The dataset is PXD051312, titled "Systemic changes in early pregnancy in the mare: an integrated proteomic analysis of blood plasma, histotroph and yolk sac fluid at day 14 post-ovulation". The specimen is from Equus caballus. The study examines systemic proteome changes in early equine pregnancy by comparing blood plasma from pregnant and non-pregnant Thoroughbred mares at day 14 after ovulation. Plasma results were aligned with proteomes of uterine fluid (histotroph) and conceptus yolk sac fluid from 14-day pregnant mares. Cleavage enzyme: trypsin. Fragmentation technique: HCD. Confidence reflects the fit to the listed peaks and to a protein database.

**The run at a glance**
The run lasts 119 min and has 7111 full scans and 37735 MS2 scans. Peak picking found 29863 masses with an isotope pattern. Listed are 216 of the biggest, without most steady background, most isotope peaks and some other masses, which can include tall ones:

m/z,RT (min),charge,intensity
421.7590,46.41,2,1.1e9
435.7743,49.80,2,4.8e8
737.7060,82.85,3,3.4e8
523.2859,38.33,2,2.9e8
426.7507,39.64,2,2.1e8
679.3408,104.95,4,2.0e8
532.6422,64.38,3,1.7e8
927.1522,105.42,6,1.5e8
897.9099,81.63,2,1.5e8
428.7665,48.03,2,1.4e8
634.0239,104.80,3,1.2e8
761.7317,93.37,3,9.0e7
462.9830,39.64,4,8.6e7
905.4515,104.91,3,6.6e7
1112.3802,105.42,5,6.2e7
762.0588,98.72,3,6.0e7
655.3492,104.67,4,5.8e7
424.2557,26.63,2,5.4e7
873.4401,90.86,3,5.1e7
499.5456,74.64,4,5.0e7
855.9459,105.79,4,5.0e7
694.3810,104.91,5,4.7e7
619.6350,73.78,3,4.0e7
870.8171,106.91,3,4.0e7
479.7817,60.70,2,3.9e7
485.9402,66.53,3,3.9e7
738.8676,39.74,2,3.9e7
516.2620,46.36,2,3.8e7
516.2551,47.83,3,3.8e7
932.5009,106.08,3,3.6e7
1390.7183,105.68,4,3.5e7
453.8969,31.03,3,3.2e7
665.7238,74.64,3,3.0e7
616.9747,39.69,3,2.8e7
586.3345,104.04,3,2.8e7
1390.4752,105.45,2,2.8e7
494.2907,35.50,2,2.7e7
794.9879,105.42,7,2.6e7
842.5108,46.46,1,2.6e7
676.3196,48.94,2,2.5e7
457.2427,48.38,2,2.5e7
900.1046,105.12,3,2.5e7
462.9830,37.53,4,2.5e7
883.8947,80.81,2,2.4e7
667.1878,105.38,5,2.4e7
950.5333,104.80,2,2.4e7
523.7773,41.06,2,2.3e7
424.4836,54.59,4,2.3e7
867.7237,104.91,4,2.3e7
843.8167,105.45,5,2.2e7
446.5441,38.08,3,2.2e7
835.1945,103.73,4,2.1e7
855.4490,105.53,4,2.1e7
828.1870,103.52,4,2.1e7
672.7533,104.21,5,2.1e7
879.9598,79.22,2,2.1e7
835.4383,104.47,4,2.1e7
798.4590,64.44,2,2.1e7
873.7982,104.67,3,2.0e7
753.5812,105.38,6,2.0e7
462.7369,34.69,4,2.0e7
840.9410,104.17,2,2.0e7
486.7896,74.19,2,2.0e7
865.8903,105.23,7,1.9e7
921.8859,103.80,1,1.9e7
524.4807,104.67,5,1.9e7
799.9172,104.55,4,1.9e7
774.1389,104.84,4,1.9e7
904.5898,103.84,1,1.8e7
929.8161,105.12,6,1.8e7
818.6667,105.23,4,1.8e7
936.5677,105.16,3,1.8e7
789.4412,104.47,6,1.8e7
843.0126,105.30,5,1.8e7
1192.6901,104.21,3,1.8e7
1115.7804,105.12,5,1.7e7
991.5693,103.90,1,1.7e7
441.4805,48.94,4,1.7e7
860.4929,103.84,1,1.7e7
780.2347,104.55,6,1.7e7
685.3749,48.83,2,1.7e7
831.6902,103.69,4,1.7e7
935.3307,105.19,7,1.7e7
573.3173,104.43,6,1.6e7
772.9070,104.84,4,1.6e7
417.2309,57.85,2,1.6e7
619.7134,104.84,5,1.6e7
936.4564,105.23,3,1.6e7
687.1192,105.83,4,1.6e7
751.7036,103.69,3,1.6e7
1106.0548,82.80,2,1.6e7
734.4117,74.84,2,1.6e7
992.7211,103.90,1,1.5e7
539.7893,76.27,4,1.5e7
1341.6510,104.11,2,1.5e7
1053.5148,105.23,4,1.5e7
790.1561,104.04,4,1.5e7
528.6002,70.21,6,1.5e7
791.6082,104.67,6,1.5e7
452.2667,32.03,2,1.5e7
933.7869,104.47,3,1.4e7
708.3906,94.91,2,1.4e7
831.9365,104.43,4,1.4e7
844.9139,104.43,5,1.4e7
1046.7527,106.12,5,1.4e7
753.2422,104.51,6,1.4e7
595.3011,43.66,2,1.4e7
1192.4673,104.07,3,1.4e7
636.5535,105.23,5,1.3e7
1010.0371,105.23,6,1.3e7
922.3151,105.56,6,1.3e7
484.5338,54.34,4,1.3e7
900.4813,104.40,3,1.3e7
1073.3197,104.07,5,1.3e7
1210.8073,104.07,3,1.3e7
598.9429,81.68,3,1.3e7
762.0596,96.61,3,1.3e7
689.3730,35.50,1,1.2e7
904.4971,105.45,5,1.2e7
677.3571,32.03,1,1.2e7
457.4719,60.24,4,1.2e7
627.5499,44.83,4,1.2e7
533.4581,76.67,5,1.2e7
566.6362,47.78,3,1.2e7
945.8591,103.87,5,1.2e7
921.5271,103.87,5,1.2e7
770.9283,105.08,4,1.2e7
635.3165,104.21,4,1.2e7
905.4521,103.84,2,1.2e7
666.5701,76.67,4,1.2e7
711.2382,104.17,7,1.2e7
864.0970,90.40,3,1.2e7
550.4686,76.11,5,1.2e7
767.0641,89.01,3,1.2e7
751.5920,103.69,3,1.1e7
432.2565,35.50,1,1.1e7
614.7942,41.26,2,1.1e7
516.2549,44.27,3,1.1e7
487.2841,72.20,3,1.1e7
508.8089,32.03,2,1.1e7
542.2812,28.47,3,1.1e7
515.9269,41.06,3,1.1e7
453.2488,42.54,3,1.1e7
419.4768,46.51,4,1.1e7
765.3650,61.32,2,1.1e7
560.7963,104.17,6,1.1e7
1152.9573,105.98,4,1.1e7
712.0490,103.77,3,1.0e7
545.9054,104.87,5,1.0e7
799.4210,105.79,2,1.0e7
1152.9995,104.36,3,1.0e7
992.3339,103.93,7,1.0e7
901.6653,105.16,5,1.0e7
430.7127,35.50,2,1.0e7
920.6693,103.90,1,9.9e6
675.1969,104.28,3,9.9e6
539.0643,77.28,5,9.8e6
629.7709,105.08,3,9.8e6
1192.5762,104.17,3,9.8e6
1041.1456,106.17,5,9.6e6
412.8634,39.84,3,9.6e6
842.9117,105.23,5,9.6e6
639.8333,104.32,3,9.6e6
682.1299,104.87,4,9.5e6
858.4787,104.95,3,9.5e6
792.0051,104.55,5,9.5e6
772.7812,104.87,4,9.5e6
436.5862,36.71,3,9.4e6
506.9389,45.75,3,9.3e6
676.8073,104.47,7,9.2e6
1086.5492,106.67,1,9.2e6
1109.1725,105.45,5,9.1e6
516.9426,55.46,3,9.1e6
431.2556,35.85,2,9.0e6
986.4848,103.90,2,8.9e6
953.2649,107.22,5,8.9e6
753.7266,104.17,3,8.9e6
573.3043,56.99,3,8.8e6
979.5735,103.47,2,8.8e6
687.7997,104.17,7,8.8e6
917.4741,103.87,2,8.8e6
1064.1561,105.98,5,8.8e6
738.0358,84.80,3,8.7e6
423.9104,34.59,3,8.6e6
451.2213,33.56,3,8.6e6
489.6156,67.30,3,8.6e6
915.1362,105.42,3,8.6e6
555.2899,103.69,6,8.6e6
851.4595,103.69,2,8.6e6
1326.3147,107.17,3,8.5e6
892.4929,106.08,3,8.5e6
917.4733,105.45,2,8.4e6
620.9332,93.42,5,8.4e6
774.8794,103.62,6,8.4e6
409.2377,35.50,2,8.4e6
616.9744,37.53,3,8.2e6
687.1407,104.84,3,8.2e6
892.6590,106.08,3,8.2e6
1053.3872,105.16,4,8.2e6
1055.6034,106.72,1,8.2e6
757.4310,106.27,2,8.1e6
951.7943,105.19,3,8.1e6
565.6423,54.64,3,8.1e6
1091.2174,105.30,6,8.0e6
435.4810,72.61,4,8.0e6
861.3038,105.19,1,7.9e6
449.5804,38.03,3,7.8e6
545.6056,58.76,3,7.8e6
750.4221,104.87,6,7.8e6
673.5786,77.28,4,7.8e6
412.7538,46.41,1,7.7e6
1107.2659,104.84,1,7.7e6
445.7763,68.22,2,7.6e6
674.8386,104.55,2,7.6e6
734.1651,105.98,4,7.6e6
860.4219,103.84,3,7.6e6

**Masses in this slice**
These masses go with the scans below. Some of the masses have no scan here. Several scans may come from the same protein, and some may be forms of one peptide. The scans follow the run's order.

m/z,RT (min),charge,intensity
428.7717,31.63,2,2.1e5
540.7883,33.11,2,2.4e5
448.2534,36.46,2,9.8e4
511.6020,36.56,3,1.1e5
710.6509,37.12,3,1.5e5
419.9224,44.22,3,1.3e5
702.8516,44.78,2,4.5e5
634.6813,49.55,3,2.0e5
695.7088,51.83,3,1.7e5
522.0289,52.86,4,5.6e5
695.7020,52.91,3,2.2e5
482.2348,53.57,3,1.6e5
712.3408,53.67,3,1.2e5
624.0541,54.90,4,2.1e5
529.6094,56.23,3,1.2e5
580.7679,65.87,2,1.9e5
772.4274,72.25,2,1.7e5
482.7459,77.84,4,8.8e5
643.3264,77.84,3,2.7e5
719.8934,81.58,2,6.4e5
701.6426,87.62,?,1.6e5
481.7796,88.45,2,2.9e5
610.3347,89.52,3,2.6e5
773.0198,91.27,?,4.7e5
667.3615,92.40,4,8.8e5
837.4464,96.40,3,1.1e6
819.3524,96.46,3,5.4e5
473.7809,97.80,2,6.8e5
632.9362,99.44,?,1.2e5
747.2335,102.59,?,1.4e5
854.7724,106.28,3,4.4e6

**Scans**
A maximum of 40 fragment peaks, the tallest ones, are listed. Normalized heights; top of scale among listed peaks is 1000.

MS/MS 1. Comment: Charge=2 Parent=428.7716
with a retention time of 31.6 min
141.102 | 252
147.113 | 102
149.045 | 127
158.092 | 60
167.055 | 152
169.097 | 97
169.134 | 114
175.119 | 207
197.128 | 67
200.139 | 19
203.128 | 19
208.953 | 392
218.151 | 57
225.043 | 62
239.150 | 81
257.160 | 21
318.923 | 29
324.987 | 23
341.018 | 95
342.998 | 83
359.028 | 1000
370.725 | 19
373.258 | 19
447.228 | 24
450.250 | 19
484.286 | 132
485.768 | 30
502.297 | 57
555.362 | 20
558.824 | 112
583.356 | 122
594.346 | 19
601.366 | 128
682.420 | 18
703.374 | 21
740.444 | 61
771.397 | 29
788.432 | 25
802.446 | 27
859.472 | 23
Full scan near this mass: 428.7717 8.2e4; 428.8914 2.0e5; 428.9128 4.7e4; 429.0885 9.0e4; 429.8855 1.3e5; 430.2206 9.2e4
Explained peaks: 175.12 is y1 +R | 373.26 is y3 +VV | 502.30 is y4 +E | 601.37 is y5 +V | 484.29 is b4 | 583.36 is b5 +V | 682.42 is b6 +V | 158.09 is y1-NH3 | 257.16 is y2-NH3 | 740.44 is y6-NH3 | 370.73 is y6-NH3^2+ | 239.15 is b2-NH3 | 555.36 is a5
Candidate sequences:
* VRVEVVR (confidence 99%)

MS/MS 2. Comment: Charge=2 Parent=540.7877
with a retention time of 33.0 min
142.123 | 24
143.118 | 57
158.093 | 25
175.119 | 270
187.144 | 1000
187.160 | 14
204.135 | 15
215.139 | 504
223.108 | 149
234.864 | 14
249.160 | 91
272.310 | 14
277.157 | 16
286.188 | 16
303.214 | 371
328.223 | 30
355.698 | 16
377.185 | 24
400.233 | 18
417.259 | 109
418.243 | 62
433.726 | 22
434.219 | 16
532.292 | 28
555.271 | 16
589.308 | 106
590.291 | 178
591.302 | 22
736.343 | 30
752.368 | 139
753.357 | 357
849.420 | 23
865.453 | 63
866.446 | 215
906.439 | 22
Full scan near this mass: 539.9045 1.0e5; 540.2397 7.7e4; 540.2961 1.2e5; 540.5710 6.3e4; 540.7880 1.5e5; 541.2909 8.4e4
Explained peaks: 175.12 is y1 +R | 303.21 is y2 +K | 418.24 is y3 +D | 590.29 is y5 +GD | 753.36 is y6 +Y | 377.19 is y6^2+ | 866.45 is y7 +I | 433.73 is y7^2+ | 215.14 is b2 +TL | 328.22 is b3 +I | 158.09 is y1-NH3 | 286.19 is y2-NH3 | 400.23 is y3-H2O | 849.42 is y7-NH3 | 187.14 is a2 | 249.16 is IY-CO internal | 277.16 is IY internal
Candidate sequences:
* TLIYGDDKR (confidence 99%)

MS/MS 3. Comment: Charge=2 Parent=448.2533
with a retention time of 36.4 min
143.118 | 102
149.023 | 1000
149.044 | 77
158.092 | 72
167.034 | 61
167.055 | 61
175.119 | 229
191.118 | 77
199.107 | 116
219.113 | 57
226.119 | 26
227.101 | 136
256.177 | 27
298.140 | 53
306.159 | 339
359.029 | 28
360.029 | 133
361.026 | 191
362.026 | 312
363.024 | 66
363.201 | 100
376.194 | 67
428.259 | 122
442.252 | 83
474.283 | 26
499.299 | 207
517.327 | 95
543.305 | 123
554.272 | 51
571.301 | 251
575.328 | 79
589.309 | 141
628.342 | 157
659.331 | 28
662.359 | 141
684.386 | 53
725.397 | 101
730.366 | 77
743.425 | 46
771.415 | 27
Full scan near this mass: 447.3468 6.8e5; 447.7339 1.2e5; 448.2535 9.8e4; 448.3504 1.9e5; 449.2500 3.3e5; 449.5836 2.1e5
Explained peaks: 175.12 is y1 +R | 428.26 is y4 +PVG | 499.30 is y5 +A | 628.34 is y6 +E | 725.40 is y7 +P | 363.20 is y7^2+ | 158.09 is y1-NH3 | 306.16 is y6-NH3^2+ | 143.12 is a2 | 298.14 is PEA internal
Candidate sequences:
* AVPEAPVGR (confidence 99%)
Further peaks fit a co-eluting peptide: RVWELSKANSR (3+), giving 256.18 is b2 | 376.19 is y3 | 571.30 is b4 | 575.33 is y5 | 662.36 is y6 | 684.39 is b5 | 771.42 is b6

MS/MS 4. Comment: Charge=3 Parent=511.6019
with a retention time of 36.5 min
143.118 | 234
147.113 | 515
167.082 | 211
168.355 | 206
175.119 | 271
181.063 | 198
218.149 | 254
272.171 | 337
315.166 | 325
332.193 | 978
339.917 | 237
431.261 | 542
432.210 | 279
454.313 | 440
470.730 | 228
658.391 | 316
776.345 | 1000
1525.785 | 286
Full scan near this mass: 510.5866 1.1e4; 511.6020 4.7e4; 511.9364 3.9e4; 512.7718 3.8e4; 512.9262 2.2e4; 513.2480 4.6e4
Explained peaks: 147.11 is y1 +K | 218.15 is y2 +A | 332.19 is y3 +N | 431.26 is y4 +V | 658.39 is y6 +NL | 432.21 is b4 | 776.35 is b7 +QTD | 315.17 is y3-NH3
Candidate sequences:
* KTSDQTDVNLVNAK (confidence 99%)

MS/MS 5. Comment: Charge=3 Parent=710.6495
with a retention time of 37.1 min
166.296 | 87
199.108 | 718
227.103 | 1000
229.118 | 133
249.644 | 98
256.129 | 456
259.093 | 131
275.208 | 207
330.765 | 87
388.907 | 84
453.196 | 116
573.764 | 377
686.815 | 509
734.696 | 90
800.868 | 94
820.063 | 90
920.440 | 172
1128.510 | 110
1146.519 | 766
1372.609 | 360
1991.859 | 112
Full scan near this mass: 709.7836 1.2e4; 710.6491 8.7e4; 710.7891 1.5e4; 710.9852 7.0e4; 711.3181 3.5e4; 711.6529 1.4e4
Explained peaks: 275.21 is y2 +KK | 920.44 is y9 | 1146.52 is y11 +PE | 573.76 is y11^2+ | 1372.61 is y13 +PE | 686.82 is y13^2+ | 1128.51 is y11-H2O | 256.13 is b3-H2O | 199.11 is EP-CO internal | 227.10 is EP internal | 229.12 is VE internal | 259.09 is EE internal | 453.20 is EPEP internal
Candidate sequences:
* SSVEEPEPEPEATEGDGDKK (confidence 60%)

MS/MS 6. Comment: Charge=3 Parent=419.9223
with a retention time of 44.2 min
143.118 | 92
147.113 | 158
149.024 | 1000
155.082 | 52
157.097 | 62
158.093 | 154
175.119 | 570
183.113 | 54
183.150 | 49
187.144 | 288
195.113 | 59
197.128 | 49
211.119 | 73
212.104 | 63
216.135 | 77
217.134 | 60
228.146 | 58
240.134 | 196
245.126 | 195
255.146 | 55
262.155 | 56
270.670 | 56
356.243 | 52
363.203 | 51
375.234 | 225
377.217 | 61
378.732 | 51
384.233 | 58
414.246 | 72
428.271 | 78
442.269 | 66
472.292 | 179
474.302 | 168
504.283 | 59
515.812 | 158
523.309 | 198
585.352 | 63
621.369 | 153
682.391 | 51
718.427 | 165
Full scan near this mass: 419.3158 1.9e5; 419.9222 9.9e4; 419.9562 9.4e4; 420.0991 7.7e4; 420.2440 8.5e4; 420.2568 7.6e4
Explained peaks: 175.12 is y1 +R | 262.16 is y2 +S | 375.23 is y3 +I | 474.30 is y4 +V | 621.37 is y5 +F | 718.43 is y6 +P | 515.81 is y9^2+ +GVR | 228.15 is b2 +AR | 384.23 is b4 +GV | 270.67 is b5^2+ +R | 442.27 is b8^2+ +PFV | 158.09 is y1-NH3 | 245.13 is y2-NH3 | 585.35 is y10-NH3^2+ | 211.12 is b2-NH3 | 523.31 is b5-NH3 | 356.24 is a4 | 414.25 is precursor-NH3^3+ | 157.10 is GV internal
Candidate sequences:
* ARGVRPFVISR (confidence 99%)

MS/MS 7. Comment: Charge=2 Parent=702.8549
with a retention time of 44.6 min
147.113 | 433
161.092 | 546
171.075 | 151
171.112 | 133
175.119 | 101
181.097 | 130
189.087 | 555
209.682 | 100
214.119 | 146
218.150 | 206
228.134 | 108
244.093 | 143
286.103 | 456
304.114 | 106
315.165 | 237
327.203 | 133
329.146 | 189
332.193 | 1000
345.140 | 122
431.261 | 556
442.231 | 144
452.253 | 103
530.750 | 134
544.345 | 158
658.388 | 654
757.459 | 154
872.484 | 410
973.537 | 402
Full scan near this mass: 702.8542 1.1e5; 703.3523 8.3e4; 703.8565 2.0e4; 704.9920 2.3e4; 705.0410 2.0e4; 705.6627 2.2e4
Against scan 4, the neutral mass is about 128.09 Da lighter. The peaks in common include that scan's y1, y2, y3, y4 and y6. Shifted by that mass: scan 4's b4 to 304.11 (b3 here).
Explained peaks: 147.11 is y1 +K | 218.15 is y2 +A | 332.19 is y3 +N | 431.26 is y4 +V | 544.35 is y5 +L | 658.39 is y6 +N | 757.46 is y7 +V | 872.48 is y8 +D | 973.54 is y9 +T | 189.09 is b2 +TS | 304.11 is b3 +D | 315.17 is y3-NH3 | 171.08 is b2-H2O | 286.10 is b3-H2O | 161.09 is a2 | 214.12 is VN internal | 228.13 is NL internal | 244.09 is DQ internal | 327.20 is VNL internal | 329.15 is DVN internal | 345.14 is DQT internal | 442.23 is DVNL internal
Candidate sequences:
* TSDQTDVNLVNAK (confidence 99%)

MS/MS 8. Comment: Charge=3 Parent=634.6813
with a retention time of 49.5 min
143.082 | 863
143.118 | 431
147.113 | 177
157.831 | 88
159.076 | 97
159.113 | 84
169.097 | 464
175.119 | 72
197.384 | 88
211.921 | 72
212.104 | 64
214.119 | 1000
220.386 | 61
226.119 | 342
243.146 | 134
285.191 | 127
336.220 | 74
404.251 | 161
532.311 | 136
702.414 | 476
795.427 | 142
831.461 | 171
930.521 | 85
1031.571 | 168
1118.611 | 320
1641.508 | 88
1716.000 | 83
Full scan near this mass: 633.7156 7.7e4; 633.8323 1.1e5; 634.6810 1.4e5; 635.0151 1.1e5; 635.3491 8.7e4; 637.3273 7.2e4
Explained peaks: 147.11 is y1 +K | 404.25 is y4 +ASV | 532.31 is y5 +Q | 702.41 is y7 +GI | 831.46 is y8 +E | 930.52 is y9 +V | 1031.57 is y10 +T | 1118.61 is y11 +S | 795.43 is y16^2+ | 143.08 is b2 +AA | 214.12 is b3 +A | 159.08 is GT internal | 243.15 is NK internal
Candidate sequences:
* AAAVGTANKSTVEGIQASVK (confidence 99%)

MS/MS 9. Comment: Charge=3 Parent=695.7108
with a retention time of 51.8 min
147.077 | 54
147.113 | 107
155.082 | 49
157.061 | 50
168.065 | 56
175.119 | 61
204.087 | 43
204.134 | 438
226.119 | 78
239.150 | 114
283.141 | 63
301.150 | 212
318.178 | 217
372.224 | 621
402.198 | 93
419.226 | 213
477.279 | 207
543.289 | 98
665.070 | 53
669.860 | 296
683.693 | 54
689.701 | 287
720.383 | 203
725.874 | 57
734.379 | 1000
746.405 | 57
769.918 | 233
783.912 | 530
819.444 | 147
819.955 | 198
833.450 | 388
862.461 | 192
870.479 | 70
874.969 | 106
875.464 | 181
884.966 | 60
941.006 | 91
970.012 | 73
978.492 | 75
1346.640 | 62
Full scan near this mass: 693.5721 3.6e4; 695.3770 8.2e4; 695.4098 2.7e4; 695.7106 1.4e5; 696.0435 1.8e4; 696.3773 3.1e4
Explained peaks: 147.11 is y1 +K | 204.13 is y2 +G | 318.18 is y3 +N | 419.23 is y4 +T | 746.41 is y7 +EVV | 477.28 is b8^2+ | 669.86 is b12^2+ | 734.38 is b13^2+ +E | 783.91 is b14^2+ +V | 833.45 is b15^2+ +V | 941.01 is b17^2+ +TN | 301.15 is y3-NH3 | 402.20 is y4-NH3 | 239.15 is b2-NH3 | 725.87 is b13-NH3^2+ | 874.97 is b16-H2O^2+ | 689.70 is precursor-NH3^3+ | 875.46 is b16-H2O^2+ 13C
Candidate sequences:
* VRVEVVRDGQAEEVVTNGK via the M+1 peak (confidence 99%)

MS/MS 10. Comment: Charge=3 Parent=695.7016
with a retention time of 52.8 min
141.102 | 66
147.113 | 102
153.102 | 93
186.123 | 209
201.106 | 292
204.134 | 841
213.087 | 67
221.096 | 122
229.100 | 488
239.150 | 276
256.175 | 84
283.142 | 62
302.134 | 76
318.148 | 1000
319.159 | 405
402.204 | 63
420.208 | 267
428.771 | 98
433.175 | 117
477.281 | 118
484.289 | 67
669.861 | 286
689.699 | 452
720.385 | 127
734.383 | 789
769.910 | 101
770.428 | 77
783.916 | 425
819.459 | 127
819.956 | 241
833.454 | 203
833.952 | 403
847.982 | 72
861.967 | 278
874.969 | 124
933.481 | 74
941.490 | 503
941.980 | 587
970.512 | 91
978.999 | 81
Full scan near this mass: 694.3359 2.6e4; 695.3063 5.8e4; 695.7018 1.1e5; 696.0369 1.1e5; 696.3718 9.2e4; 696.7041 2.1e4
Explained peaks: 147.11 is y1 +K | 204.13 is y2 +G | 319.16 is y3 +N[Deamidated] | 420.21 is y4 +T | 256.18 is b2 +VR | 484.29 is b4 +VE | 477.28 is b8^2+ | 669.86 is b12^2+ | 734.38 is b13^2+ +E | 783.92 is b14^2+ +V | 833.45 is b15^2+ +V | 941.49 is b17^2+ +TN[Deamidated] | 186.12 is y2-H2O | 302.13 is y3-NH3 | 402.20 is y4-H2O | 239.15 is b2-NH3 | 874.97 is b16-H2O^2+ | 689.70 is precursor-H2O^3+ | 833.95 is b15^2+ 13C
Candidate sequences:
* VRVEVVRDGQAEEVVTN[Deamidated]GK (confidence 99%)

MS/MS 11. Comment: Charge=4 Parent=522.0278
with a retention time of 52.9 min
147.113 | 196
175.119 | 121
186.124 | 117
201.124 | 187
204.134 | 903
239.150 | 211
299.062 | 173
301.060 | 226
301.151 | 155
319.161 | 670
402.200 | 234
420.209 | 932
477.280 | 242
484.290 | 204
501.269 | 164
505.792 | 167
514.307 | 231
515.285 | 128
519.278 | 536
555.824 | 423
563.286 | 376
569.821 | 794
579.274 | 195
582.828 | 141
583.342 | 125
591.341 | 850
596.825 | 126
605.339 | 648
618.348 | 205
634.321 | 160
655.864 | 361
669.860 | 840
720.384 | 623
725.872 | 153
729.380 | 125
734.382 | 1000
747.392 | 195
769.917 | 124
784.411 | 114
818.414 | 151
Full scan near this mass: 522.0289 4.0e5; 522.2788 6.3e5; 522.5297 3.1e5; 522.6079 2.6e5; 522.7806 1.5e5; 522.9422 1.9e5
Same neutral mass as scan 10, in a different charge state and at about the same time. Recurring here: that scan's b4, b8^2+, b12^2+, b13^2+, y1, y2, y3 and y4.
Explained peaks: 147.11 is y1 +K | 204.13 is y2 +G | 319.16 is y3 +N[Deamidated] | 420.21 is y4 +T | 519.28 is y5 +V | 618.35 is y6 +V | 747.39 is y7 +E | 484.29 is b4 | 477.28 is b8^2+ | 505.79 is b9^2+ +G | 569.82 is b10^2+ +Q | 605.34 is b11^2+ +A | 669.86 is b12^2+ +E | 734.38 is b13^2+ +E | 186.12 is y2-H2O | 301.15 is y3-H2O | 402.20 is y4-H2O | 501.27 is y5-H2O | 729.38 is y7-H2O | 239.15 is b2-NH3 | 596.83 is b11-NH3^2+ | 725.87 is b13-NH3^2+ | 201.12 is VT internal
Candidate sequences:
* VRVEVVRDGQAEEVVTN[Deamidated]GK (confidence 99%)

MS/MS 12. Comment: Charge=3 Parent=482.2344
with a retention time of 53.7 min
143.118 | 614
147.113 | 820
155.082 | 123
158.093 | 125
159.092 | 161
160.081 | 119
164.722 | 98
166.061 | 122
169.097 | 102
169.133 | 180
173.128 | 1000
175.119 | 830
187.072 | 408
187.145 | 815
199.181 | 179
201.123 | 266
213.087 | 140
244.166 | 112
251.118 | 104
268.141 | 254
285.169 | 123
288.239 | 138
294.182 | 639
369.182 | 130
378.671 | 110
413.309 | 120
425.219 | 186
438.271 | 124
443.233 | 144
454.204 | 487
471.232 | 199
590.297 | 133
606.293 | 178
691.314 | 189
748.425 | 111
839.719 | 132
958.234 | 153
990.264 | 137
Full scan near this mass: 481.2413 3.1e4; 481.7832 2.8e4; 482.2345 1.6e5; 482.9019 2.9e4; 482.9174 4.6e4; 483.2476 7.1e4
Explained peaks: 147.11 is y1 +K | 294.18 is y2 +F | 425.22 is y3 +M | 285.17 is b2 +QR | 471.23 is b4 +EG | 691.31 is b6 +YG | 454.20 is b8^2+ +ES | 369.18 is y6-NH3^2+ | 268.14 is b2-NH3 | 443.23 is a4
Candidate sequences:
* QREGYGESIMFK (confidence 99%)

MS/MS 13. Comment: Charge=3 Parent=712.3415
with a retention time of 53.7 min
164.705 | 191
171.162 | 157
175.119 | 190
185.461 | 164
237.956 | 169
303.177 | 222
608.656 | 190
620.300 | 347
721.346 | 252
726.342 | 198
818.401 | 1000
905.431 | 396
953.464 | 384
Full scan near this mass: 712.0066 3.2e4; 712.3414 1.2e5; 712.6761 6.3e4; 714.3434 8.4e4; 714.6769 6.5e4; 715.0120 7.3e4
Explained peaks: 175.12 is y1 +R | 303.18 is y2 +Q | 620.30 is y5 +TSE | 721.35 is y6 +T | 818.40 is y7 +P | 905.43 is y8 +S | 726.34 is b7 | 953.46 is b9 +NI
Candidate sequences:
* LTSESHANIFESPTTSEQR via the M+1 peak (confidence 90%)

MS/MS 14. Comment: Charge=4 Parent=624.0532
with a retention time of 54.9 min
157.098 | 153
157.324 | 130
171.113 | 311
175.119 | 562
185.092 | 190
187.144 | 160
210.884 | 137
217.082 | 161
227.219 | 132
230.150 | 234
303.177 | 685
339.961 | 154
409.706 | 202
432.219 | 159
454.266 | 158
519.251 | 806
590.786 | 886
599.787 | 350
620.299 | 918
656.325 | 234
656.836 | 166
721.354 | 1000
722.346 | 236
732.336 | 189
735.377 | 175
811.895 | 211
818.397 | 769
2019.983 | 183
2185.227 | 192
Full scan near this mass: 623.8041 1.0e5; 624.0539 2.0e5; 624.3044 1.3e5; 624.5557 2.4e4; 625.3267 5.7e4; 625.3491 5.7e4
Explained peaks: 175.12 is y1 +R | 303.18 is y2 +Q | 432.22 is y3 +E | 519.25 is y4 +S | 620.30 is y5 +T | 818.40 is y7 +PT | 409.71 is y7^2+ | 599.79 is b11^2+ | 656.33 is b12^2+ +I | 454.27 is b4-H2O | 590.79 is b11-H2O^2+ | 157.10 is SP-CO internal | 185.09 is SP internal | 217.08 is SE internal | 230.15 is TK internal
Candidate sequences:
* ETKLTSESHANIFESPTTSEQR via the M+1 peak (confidence 90%)

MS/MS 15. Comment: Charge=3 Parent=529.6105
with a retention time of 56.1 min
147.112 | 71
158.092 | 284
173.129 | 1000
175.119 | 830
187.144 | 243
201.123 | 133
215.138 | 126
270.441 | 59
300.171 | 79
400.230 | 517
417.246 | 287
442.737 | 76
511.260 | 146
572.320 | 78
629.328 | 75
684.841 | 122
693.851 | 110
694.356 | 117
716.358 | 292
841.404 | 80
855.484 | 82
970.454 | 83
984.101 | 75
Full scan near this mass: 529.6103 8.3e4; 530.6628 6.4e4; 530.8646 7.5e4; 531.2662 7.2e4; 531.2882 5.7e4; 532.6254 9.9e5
Explained peaks: 175.12 is y1 +R | 417.25 is y3 +LE | 716.36 is y6 +PSD | 629.33 is y11^2+ | 693.85 is y12^2+ +E | 201.12 is b2 +SL | 158.09 is y1-NH3 | 684.84 is y12-H2O^2+ | 173.13 is a2 | 187.14 is TL-CO internal | 215.14 is TL internal | 694.36 is y12^2+ 13C
Candidate sequences:
* SLENGTLRPSDLER (confidence 90%)

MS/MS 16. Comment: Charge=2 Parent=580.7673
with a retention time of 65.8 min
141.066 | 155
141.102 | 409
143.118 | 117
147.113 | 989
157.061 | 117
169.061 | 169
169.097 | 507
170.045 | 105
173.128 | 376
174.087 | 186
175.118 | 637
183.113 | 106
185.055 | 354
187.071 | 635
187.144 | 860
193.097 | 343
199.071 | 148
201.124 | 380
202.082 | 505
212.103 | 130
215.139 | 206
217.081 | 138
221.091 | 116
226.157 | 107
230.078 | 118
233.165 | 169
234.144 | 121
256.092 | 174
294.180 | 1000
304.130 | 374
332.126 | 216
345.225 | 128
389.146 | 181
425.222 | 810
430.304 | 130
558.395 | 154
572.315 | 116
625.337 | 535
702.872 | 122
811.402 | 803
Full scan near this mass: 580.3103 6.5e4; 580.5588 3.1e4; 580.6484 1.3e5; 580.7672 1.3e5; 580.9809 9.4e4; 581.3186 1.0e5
Relative to scan 12, this peptide measures about 284.16 Da lighter. Shared peaks include that scan's y1, y2 and y3. Shifted by that mass: that scan's b4 to 187.07 (b2 here).
Explained peaks: 147.11 is y1 +K | 294.18 is y2 +F | 425.22 is y3 +M | 625.34 is y5 +SI | 811.40 is y7 +GE | 187.07 is b2 +EG | 169.06 is b2-H2O | 332.13 is b3-H2O | 389.15 is b4-H2O | 173.13 is SI-CO internal | 183.11 is SI-H2O internal | 193.10 is GY-CO internal | 199.07 is ES-H2O internal | 201.12 is SI internal | 217.08 is ES internal | 221.09 is GY internal
Candidate sequences:
* EGYGESIMFK (confidence 99%)

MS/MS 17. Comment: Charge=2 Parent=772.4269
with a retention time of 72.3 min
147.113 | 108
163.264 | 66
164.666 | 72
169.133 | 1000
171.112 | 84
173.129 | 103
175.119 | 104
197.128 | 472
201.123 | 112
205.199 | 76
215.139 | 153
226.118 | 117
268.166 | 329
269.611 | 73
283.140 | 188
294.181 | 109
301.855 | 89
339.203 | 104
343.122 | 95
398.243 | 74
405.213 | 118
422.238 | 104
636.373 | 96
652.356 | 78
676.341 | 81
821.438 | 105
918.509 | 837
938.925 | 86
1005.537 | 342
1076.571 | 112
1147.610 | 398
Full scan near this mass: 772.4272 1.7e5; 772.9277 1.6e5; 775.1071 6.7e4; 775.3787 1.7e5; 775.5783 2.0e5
Explained peaks: 147.11 is y1 +K | 294.18 is y2 +F | 422.24 is y3 +Q | 636.37 is y5 +TL | 821.44 is y7 +GQ | 918.51 is y8 +P | 1005.54 is y9 +S | 1076.57 is y10 +A | 1147.61 is y11 +A | 201.12 is b2 +LS | 405.21 is y3-NH3 | 173.13 is a2 | 169.13 is PV-CO internal | 171.11 is VA internal | 197.13 is PV internal | 215.14 is TL internal | 268.17 is PVA internal | 283.14 is PGQ internal | 339.20 is PVAA internal
Candidate sequences:
* LSPVAASPGQTLQFK (confidence 99%)

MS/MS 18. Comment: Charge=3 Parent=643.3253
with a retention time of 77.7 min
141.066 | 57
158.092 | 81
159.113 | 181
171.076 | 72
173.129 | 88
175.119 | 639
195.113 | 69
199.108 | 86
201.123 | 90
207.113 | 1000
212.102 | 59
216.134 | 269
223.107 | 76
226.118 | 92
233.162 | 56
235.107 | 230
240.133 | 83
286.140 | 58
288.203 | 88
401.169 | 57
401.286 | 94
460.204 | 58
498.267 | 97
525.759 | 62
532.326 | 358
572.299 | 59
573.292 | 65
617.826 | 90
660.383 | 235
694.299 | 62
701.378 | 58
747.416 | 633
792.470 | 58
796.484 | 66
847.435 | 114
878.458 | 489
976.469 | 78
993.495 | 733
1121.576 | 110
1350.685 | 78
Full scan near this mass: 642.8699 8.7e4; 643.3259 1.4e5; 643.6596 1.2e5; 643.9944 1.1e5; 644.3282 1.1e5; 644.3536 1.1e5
Explained peaks: 175.12 is y1 +R | 288.20 is y2 +L | 401.29 is y3 +I | 532.33 is y4 +M | 660.38 is y5 +Q | 747.42 is y6 +S | 878.46 is y7 +M | 993.50 is y8 +D | 1121.58 is y9 +K | 847.44 is y14^2+ | 235.11 is b2 +AY | 694.30 is b6 | 525.76 is b9^2+ +LKD | 158.09 is y1-NH3 | 976.47 is y8-NH3 | 207.11 is a2 | 216.13 is SK internal | 460.20 is SKED internal
Candidate sequences:
* AYSKEDLKDMSQMILR (confidence 99%)

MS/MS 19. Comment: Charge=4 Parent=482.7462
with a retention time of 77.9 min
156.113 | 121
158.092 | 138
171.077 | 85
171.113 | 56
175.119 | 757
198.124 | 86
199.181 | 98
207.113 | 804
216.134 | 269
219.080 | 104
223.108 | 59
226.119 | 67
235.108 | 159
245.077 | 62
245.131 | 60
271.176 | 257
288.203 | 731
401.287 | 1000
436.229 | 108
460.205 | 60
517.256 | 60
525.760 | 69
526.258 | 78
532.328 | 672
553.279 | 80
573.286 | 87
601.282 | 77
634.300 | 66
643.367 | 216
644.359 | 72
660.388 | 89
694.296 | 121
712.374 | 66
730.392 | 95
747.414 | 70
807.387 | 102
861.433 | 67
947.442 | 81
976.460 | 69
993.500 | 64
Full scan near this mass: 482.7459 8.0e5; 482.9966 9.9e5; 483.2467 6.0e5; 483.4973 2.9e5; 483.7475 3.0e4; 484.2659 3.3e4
Same neutral mass as scan 18, at another charge and at about the same time. Recurring here: that scan's b2, b9^2+, y1, y2, y3, y4, y5 and y6.
Explained peaks: 175.12 is y1 +R | 288.20 is y2 +L | 401.29 is y3 +I | 532.33 is y4 +M | 660.39 is y5 +Q | 747.41 is y6 +S | 235.11 is b2 +AY | 807.39 is b7 | 525.76 is b9^2+ +KD | 158.09 is y1-NH3 | 271.18 is y2-NH3 | 730.39 is y6-NH3 | 861.43 is y7-NH3 | 976.46 is y8-NH3 | 207.11 is a2 | 198.12 is SK-H2O internal | 216.13 is SK internal | 219.08 is MS internal | 245.08 is ED internal | 245.13 is MI internal | 460.21 is SKED internal | 526.26 is b9^2+ 13C
Candidate sequences:
* AYSKEDLKDMSQMILR (confidence 99%)

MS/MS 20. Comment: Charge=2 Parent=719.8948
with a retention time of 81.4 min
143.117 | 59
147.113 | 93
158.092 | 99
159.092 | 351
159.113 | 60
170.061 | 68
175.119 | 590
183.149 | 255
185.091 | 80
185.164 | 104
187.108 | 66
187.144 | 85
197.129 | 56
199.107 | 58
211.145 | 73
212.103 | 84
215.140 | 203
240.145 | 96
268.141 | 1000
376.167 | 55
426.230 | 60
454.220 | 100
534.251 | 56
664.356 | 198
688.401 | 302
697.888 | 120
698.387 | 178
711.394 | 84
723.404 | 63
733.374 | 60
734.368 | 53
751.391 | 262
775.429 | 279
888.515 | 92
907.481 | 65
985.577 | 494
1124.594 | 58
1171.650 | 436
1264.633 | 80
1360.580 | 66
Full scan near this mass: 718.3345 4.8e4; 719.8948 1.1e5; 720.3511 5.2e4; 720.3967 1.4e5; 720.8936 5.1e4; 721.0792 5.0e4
Explained peaks: 175.12 is y1 +R | 688.40 is y6 | 775.43 is y7 +S | 888.52 is y8 +L | 985.58 is y9 +P | 1171.65 is y10 +W | 268.14 is b2 +[Gln->pyro-Glu]-QR | 454.22 is b3 +W | 664.36 is b5 +PL | 751.39 is b6 +S | 158.09 is y1-NH3 | 534.25 is b4-NH3 | 733.37 is b6-H2O | 734.37 is b6-NH3 | 240.15 is a2 | 426.23 is a3 | 183.15 is PL-CO internal | 185.09 is SP internal | 187.14 is TL-CO internal | 197.13 is TL-H2O internal | 199.11 is PT internal | 211.15 is PL internal | 215.14 is TL internal | 159.09 is imm(W)
Candidate sequences:
* [Gln->pyro-Glu]-QRWPLSPTTTLR (confidence 99%)

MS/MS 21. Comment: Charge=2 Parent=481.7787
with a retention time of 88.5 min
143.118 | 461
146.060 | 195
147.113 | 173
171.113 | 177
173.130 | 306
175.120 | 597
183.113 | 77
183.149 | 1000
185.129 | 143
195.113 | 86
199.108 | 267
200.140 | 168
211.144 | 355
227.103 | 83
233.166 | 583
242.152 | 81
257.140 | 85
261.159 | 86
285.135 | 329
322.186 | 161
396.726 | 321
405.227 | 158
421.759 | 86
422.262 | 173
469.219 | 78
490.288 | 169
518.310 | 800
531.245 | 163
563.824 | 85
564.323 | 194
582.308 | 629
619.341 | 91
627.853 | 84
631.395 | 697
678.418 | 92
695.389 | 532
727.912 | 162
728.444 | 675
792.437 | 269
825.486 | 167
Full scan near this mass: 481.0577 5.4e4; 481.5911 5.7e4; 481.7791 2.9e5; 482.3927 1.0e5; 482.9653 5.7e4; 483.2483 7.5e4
Explained peaks: 175.12 is y1 +R | 322.19 is y2 +F | 469.22 is y3 +M[Oxidation] | 582.31 is y4 +L | 695.39 is y5 +L | 792.44 is y6 +P | 396.73 is y6^2+ | 171.11 is b2 +GL | 405.23 is y3-CH4SO | 518.31 is y4-CH4SO | 631.40 is y5-CH4SO | 728.44 is y6-CH4SO | 143.12 is a2
Candidate sequences:
* GLPLLM[Oxidation]FR (confidence 99%)

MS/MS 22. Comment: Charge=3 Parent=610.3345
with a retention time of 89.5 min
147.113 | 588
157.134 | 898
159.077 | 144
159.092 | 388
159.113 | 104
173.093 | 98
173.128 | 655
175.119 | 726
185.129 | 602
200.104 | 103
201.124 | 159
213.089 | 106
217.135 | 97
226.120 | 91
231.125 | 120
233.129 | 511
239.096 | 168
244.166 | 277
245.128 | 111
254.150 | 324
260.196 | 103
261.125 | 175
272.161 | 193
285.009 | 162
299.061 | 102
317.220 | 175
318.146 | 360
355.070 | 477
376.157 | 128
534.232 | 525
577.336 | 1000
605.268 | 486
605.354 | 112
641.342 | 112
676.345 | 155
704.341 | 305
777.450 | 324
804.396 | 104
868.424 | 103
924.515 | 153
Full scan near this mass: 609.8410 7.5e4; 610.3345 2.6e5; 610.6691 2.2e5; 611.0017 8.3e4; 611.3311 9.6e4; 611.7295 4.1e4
Explained peaks: 147.11 is y1 +K | 260.20 is y2 +I | 317.22 is y3 +G | 159.11 is y3^2+ | 577.34 is y5 +PY | 777.45 is y7 +SL | 924.52 is y8 +F | 641.34 is y12^2+ | 185.13 is b2 +IA | 272.16 is b3 +S | 254.15 is b3-H2O | 157.13 is a2 | 244.17 is a3 | 159.08 is AS internal | 173.13 is SL-CO internal | 201.12 is SL internal | 233.13 is PY-CO internal | 261.13 is PY internal | 318.15 is PYG internal
Candidate sequences:
* IASLYGGDKFSLPYGIK (confidence 99%)

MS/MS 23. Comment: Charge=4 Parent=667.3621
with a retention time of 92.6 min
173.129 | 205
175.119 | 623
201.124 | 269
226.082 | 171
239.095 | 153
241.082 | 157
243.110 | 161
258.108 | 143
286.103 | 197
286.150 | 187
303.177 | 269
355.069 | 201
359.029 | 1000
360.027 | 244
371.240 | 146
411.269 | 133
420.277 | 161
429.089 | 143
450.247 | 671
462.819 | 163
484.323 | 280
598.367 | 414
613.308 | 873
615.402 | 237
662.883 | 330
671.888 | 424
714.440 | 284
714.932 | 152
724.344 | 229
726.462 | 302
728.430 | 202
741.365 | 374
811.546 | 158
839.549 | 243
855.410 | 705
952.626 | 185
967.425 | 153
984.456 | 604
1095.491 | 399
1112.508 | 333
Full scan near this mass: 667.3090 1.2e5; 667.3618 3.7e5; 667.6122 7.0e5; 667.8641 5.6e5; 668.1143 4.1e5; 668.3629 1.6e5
Explained peaks: 175.12 is y1 +R | 303.18 is y2 +Q | 450.25 is y3 +F | 613.31 is y4 +Y | 741.37 is y5 +Q | 855.41 is y6 +N | 984.46 is y7 +E | 1112.51 is y8 +Q | 371.24 is b3 +RIT | 484.32 is b4 +I | 598.37 is b5 +N | 726.46 is b6 +K | 839.55 is b7 +I | 420.28 is b7^2+ | 952.63 is b8 +L | 671.89 is b12^2+ | 728.43 is b13^2+ +L | 286.15 is y2-NH3 | 724.34 is y5-NH3 | 967.43 is y7-NH3 | 1095.49 is y8-NH3 | 411.27 is b7-H2O^2+ | 662.88 is b12-H2O^2+ | 811.55 is a7 | 173.13 is LS-CO internal | 201.12 is LS internal | 243.11 is NQ internal | 258.11 is QE internal
Candidate sequences:
* RITINKILSSESLVQENQYFQR (confidence 99%)

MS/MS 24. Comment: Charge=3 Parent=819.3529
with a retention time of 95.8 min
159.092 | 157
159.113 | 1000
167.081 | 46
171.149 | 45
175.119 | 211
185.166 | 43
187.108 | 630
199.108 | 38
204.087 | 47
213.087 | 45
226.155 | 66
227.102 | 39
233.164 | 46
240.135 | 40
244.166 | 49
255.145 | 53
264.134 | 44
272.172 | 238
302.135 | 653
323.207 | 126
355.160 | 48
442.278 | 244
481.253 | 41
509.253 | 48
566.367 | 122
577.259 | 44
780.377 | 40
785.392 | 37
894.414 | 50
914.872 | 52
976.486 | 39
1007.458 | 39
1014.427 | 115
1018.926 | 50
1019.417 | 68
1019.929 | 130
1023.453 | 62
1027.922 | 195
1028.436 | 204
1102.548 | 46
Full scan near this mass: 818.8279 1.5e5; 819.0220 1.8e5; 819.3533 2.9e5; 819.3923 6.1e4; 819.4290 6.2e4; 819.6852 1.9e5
Explained peaks: no assignments
Candidate sequences: no peptide assigned

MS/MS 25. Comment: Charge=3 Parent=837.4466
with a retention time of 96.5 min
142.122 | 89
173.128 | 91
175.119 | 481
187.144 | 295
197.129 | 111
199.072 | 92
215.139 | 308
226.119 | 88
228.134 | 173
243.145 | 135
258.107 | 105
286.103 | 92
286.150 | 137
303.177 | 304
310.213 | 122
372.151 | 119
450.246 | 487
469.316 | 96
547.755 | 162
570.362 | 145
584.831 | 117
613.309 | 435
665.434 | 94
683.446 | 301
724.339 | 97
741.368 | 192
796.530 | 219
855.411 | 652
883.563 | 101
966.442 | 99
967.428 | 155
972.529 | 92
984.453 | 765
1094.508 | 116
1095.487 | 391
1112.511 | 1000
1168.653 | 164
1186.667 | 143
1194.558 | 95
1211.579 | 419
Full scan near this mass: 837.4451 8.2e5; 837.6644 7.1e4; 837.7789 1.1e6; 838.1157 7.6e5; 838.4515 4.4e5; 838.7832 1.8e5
Relative to scan 23, the neutral mass is about 156.10 Da lighter. Recurring here: that scan's y1, y2, y3, y4, y5, y6, y7 and y8. Shifted by that mass: that scan's b3 to 215.14 (b2 here), b6 to 570.36 (b5 here), b7 to 683.45 (b6 here), b8 to 796.53 (b7 here).
Explained peaks: 175.12 is y1 +R | 303.18 is y2 +Q | 450.25 is y3 +F | 613.31 is y4 +Y | 741.37 is y5 +Q | 855.41 is y6 +N | 984.45 is y7 +E | 1112.51 is y8 +Q | 1211.58 is y9 +V | 215.14 is b2 +IT | 570.36 is b5 +INK | 683.45 is b6 +I | 796.53 is b7 +L | 883.56 is b8 +S | 1186.67 is b11 +SES | 286.15 is y2-NH3 | 724.34 is y5-NH3 | 966.44 is y7-H2O | 967.43 is y7-NH3 | 1094.51 is y8-H2O | 1095.49 is y8-NH3 | 547.76 is y8-H2O^2+ | 1194.56 is y9-NH3 | 197.13 is b2-H2O | 310.21 is b3-H2O | 665.43 is b6-H2O | 1168.65 is b11-H2O | 584.83 is b11-H2O^2+ | 187.14 is a2 | 228.13 is IN internal | 243.15 is NK internal | 258.11 is QE internal | 372.15 is QEN internal | 469.32 is INKI internal
Candidate sequences:
* ITINKILSSESLVQENQYFQR (confidence 99%)

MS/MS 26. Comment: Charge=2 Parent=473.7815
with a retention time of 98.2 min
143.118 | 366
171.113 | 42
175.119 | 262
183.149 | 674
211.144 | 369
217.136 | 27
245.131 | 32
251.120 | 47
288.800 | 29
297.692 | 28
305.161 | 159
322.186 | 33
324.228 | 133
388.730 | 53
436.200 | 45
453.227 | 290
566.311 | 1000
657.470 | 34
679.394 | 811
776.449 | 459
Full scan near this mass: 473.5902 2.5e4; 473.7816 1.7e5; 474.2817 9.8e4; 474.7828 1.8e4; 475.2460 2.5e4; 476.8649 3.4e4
Compared with scan 21, the neutral mass is about 15.99 Da lighter. Recurring here: that scan's b2, y1 and y2. Moved by the same mass, divided by the ion's charge: scan 21's y3 to 453.23, y4 to 566.31, y5 to 679.39, y6 to 776.45, y6^2+ to 388.73.
Explained peaks: 175.12 is y1 +R | 322.19 is y2 +F | 453.23 is y3 +M | 566.31 is y4 +L | 679.39 is y5 +L | 776.45 is y6 +P | 388.73 is y6^2+ | 171.11 is b2 +GL | 305.16 is y2-NH3 | 436.20 is y3-NH3 | 143.12 is a2 | 183.15 is LP-CO internal | 211.14 is LP internal | 217.14 is LM-CO internal | 245.13 is LM internal | 324.23 is LPL internal
Candidate sequences:
* GLPLLMFR (confidence 99%)

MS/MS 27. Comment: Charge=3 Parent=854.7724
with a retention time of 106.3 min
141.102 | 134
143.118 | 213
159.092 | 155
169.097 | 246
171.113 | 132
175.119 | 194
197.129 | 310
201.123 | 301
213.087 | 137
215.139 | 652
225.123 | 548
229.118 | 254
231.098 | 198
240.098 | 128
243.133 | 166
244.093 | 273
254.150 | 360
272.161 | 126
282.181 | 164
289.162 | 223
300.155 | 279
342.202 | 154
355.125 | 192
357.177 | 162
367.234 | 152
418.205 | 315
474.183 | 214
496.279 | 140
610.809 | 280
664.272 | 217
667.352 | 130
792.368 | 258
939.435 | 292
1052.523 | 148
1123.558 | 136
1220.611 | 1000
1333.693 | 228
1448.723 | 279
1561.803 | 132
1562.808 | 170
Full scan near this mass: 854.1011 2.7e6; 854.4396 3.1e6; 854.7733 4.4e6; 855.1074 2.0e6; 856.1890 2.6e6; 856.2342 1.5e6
Explained peaks: 175.12 is y1 +R | 289.16 is y2 +N | 418.21 is y3 +E | 664.27 is y5 +MD | 792.37 is y6 +K | 939.44 is y7 +F | 1052.52 is y8 +L | 1123.56 is y9 +A | 1220.61 is y10 +P | 610.81 is y10^2+ | 1333.69 is y11 +L | 667.35 is y11^2+ | 1448.72 is y12 +D | 1561.80 is y13 +I | 243.13 is b2 +EL | 300.16 is b3 +G | 225.12 is b2-H2O | 496.28 is b5-H2O | 215.14 is a2 | 272.16 is a3 | 141.10 is PA-CO internal | 143.12 is LG-CO internal | 169.10 is PA internal | 171.11 is LG internal | 201.12 is DI-CO internal | 213.09 is TE-H2O internal | 229.12 is DI internal | 231.10 is TE internal | 244.09 is QD internal | 282.18 is LPA internal | 342.20 is DII internal | 357.18 is QDI internal | 474.18 is TEQD internal | 1562.81 is y13 13C
Candidate sequences:
* ELGLTEQDIIDLPALFKMDENR via the M+2 peak (confidence 99%)

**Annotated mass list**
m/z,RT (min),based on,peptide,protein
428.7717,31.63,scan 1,VRVEVVR,PADI2
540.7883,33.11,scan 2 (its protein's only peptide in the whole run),TLIYGDDKR,IGL (rests on one peptide)
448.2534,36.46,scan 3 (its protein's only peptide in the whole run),AVPEAPVGR,IGSF8 (rests on one peptide)
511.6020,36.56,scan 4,KTSDQTDVNLVNAK,PHGDH
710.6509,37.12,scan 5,SSVEEPEPEPEATEGDGDKK (uncertain),"HDGF, if the peptide is right"
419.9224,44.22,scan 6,ARGVRPFVISR,GAA
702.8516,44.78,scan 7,TSDQTDVNLVNAK,PHGDH
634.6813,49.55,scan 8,AAAVGTANKSTVEGIQASVK,VCL
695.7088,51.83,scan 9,VRVEVVRDGQAEEVVTNGK via the M+1 peak,PADI2
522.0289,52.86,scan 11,VRVEVVRDGQAEEVVTN[Deamidated]GK,PADI2
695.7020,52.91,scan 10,VRVEVVRDGQAEEVVTN[Deamidated]GK,PADI2
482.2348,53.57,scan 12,QREGYGESIMFK,PADI2
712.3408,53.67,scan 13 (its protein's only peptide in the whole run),LTSESHANIFESPTTSEQR via the M+1 peak,LRBA (rests on one peptide)
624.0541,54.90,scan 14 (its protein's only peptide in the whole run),ETKLTSESHANIFESPTTSEQR via the M+1 peak,LRBA (rests on one peptide)
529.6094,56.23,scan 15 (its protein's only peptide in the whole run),SLENGTLRPSDLER,STK24 (rests on one peptide)
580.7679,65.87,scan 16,EGYGESIMFK,PADI2
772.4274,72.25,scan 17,LSPVAASPGQTLQFK,NHLRC2
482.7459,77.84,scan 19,AYSKEDLKDMSQMILR,PADI2
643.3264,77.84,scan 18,AYSKEDLKDMSQMILR,PADI2
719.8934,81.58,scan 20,[Gln->pyro-Glu]-QRWPLSPTTTLR,PADI2
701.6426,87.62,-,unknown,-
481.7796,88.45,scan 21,GLPLLM[Oxidation]FR,PHGDH
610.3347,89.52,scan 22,IASLYGGDKFSLPYGIK,ST3GAL6
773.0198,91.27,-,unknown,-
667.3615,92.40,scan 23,RITINKILSSESLVQENQYFQR,PADI2
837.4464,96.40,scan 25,ITINKILSSESLVQENQYFQR,PADI2
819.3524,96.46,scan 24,unknown,-
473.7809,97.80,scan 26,GLPLLMFR,PHGDH
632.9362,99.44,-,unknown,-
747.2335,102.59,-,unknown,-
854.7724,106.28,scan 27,ELGLTEQDIIDLPALFKMDENR via the M+2 peak,PADI2

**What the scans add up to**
- Scans 1, 9, 10, 11, 12, 16, 18, 19, 20, 23, 25 and 27: 9 peptides of Peptidyl arginine deiminase 2 (PADI2, F6ZCA4). These scans cover residues 48-78, 172-187, 505-516, 525-546 and 558-579 of its 612 residues.
- Scans 4, 7, 21 and 26: 3 peptides of D-3-phosphoglycerate dehydrogenase (PHGDH, F7A9G6). These scans cover residues 388-401 and 469-476 of its 540 residues.
- Scans 13 and 14: 2 peptides of LPS responsive beige-like anchor protein (LRBA, A0A9L0R789). These scans cover residues 1191-1212 of its 2821 residues.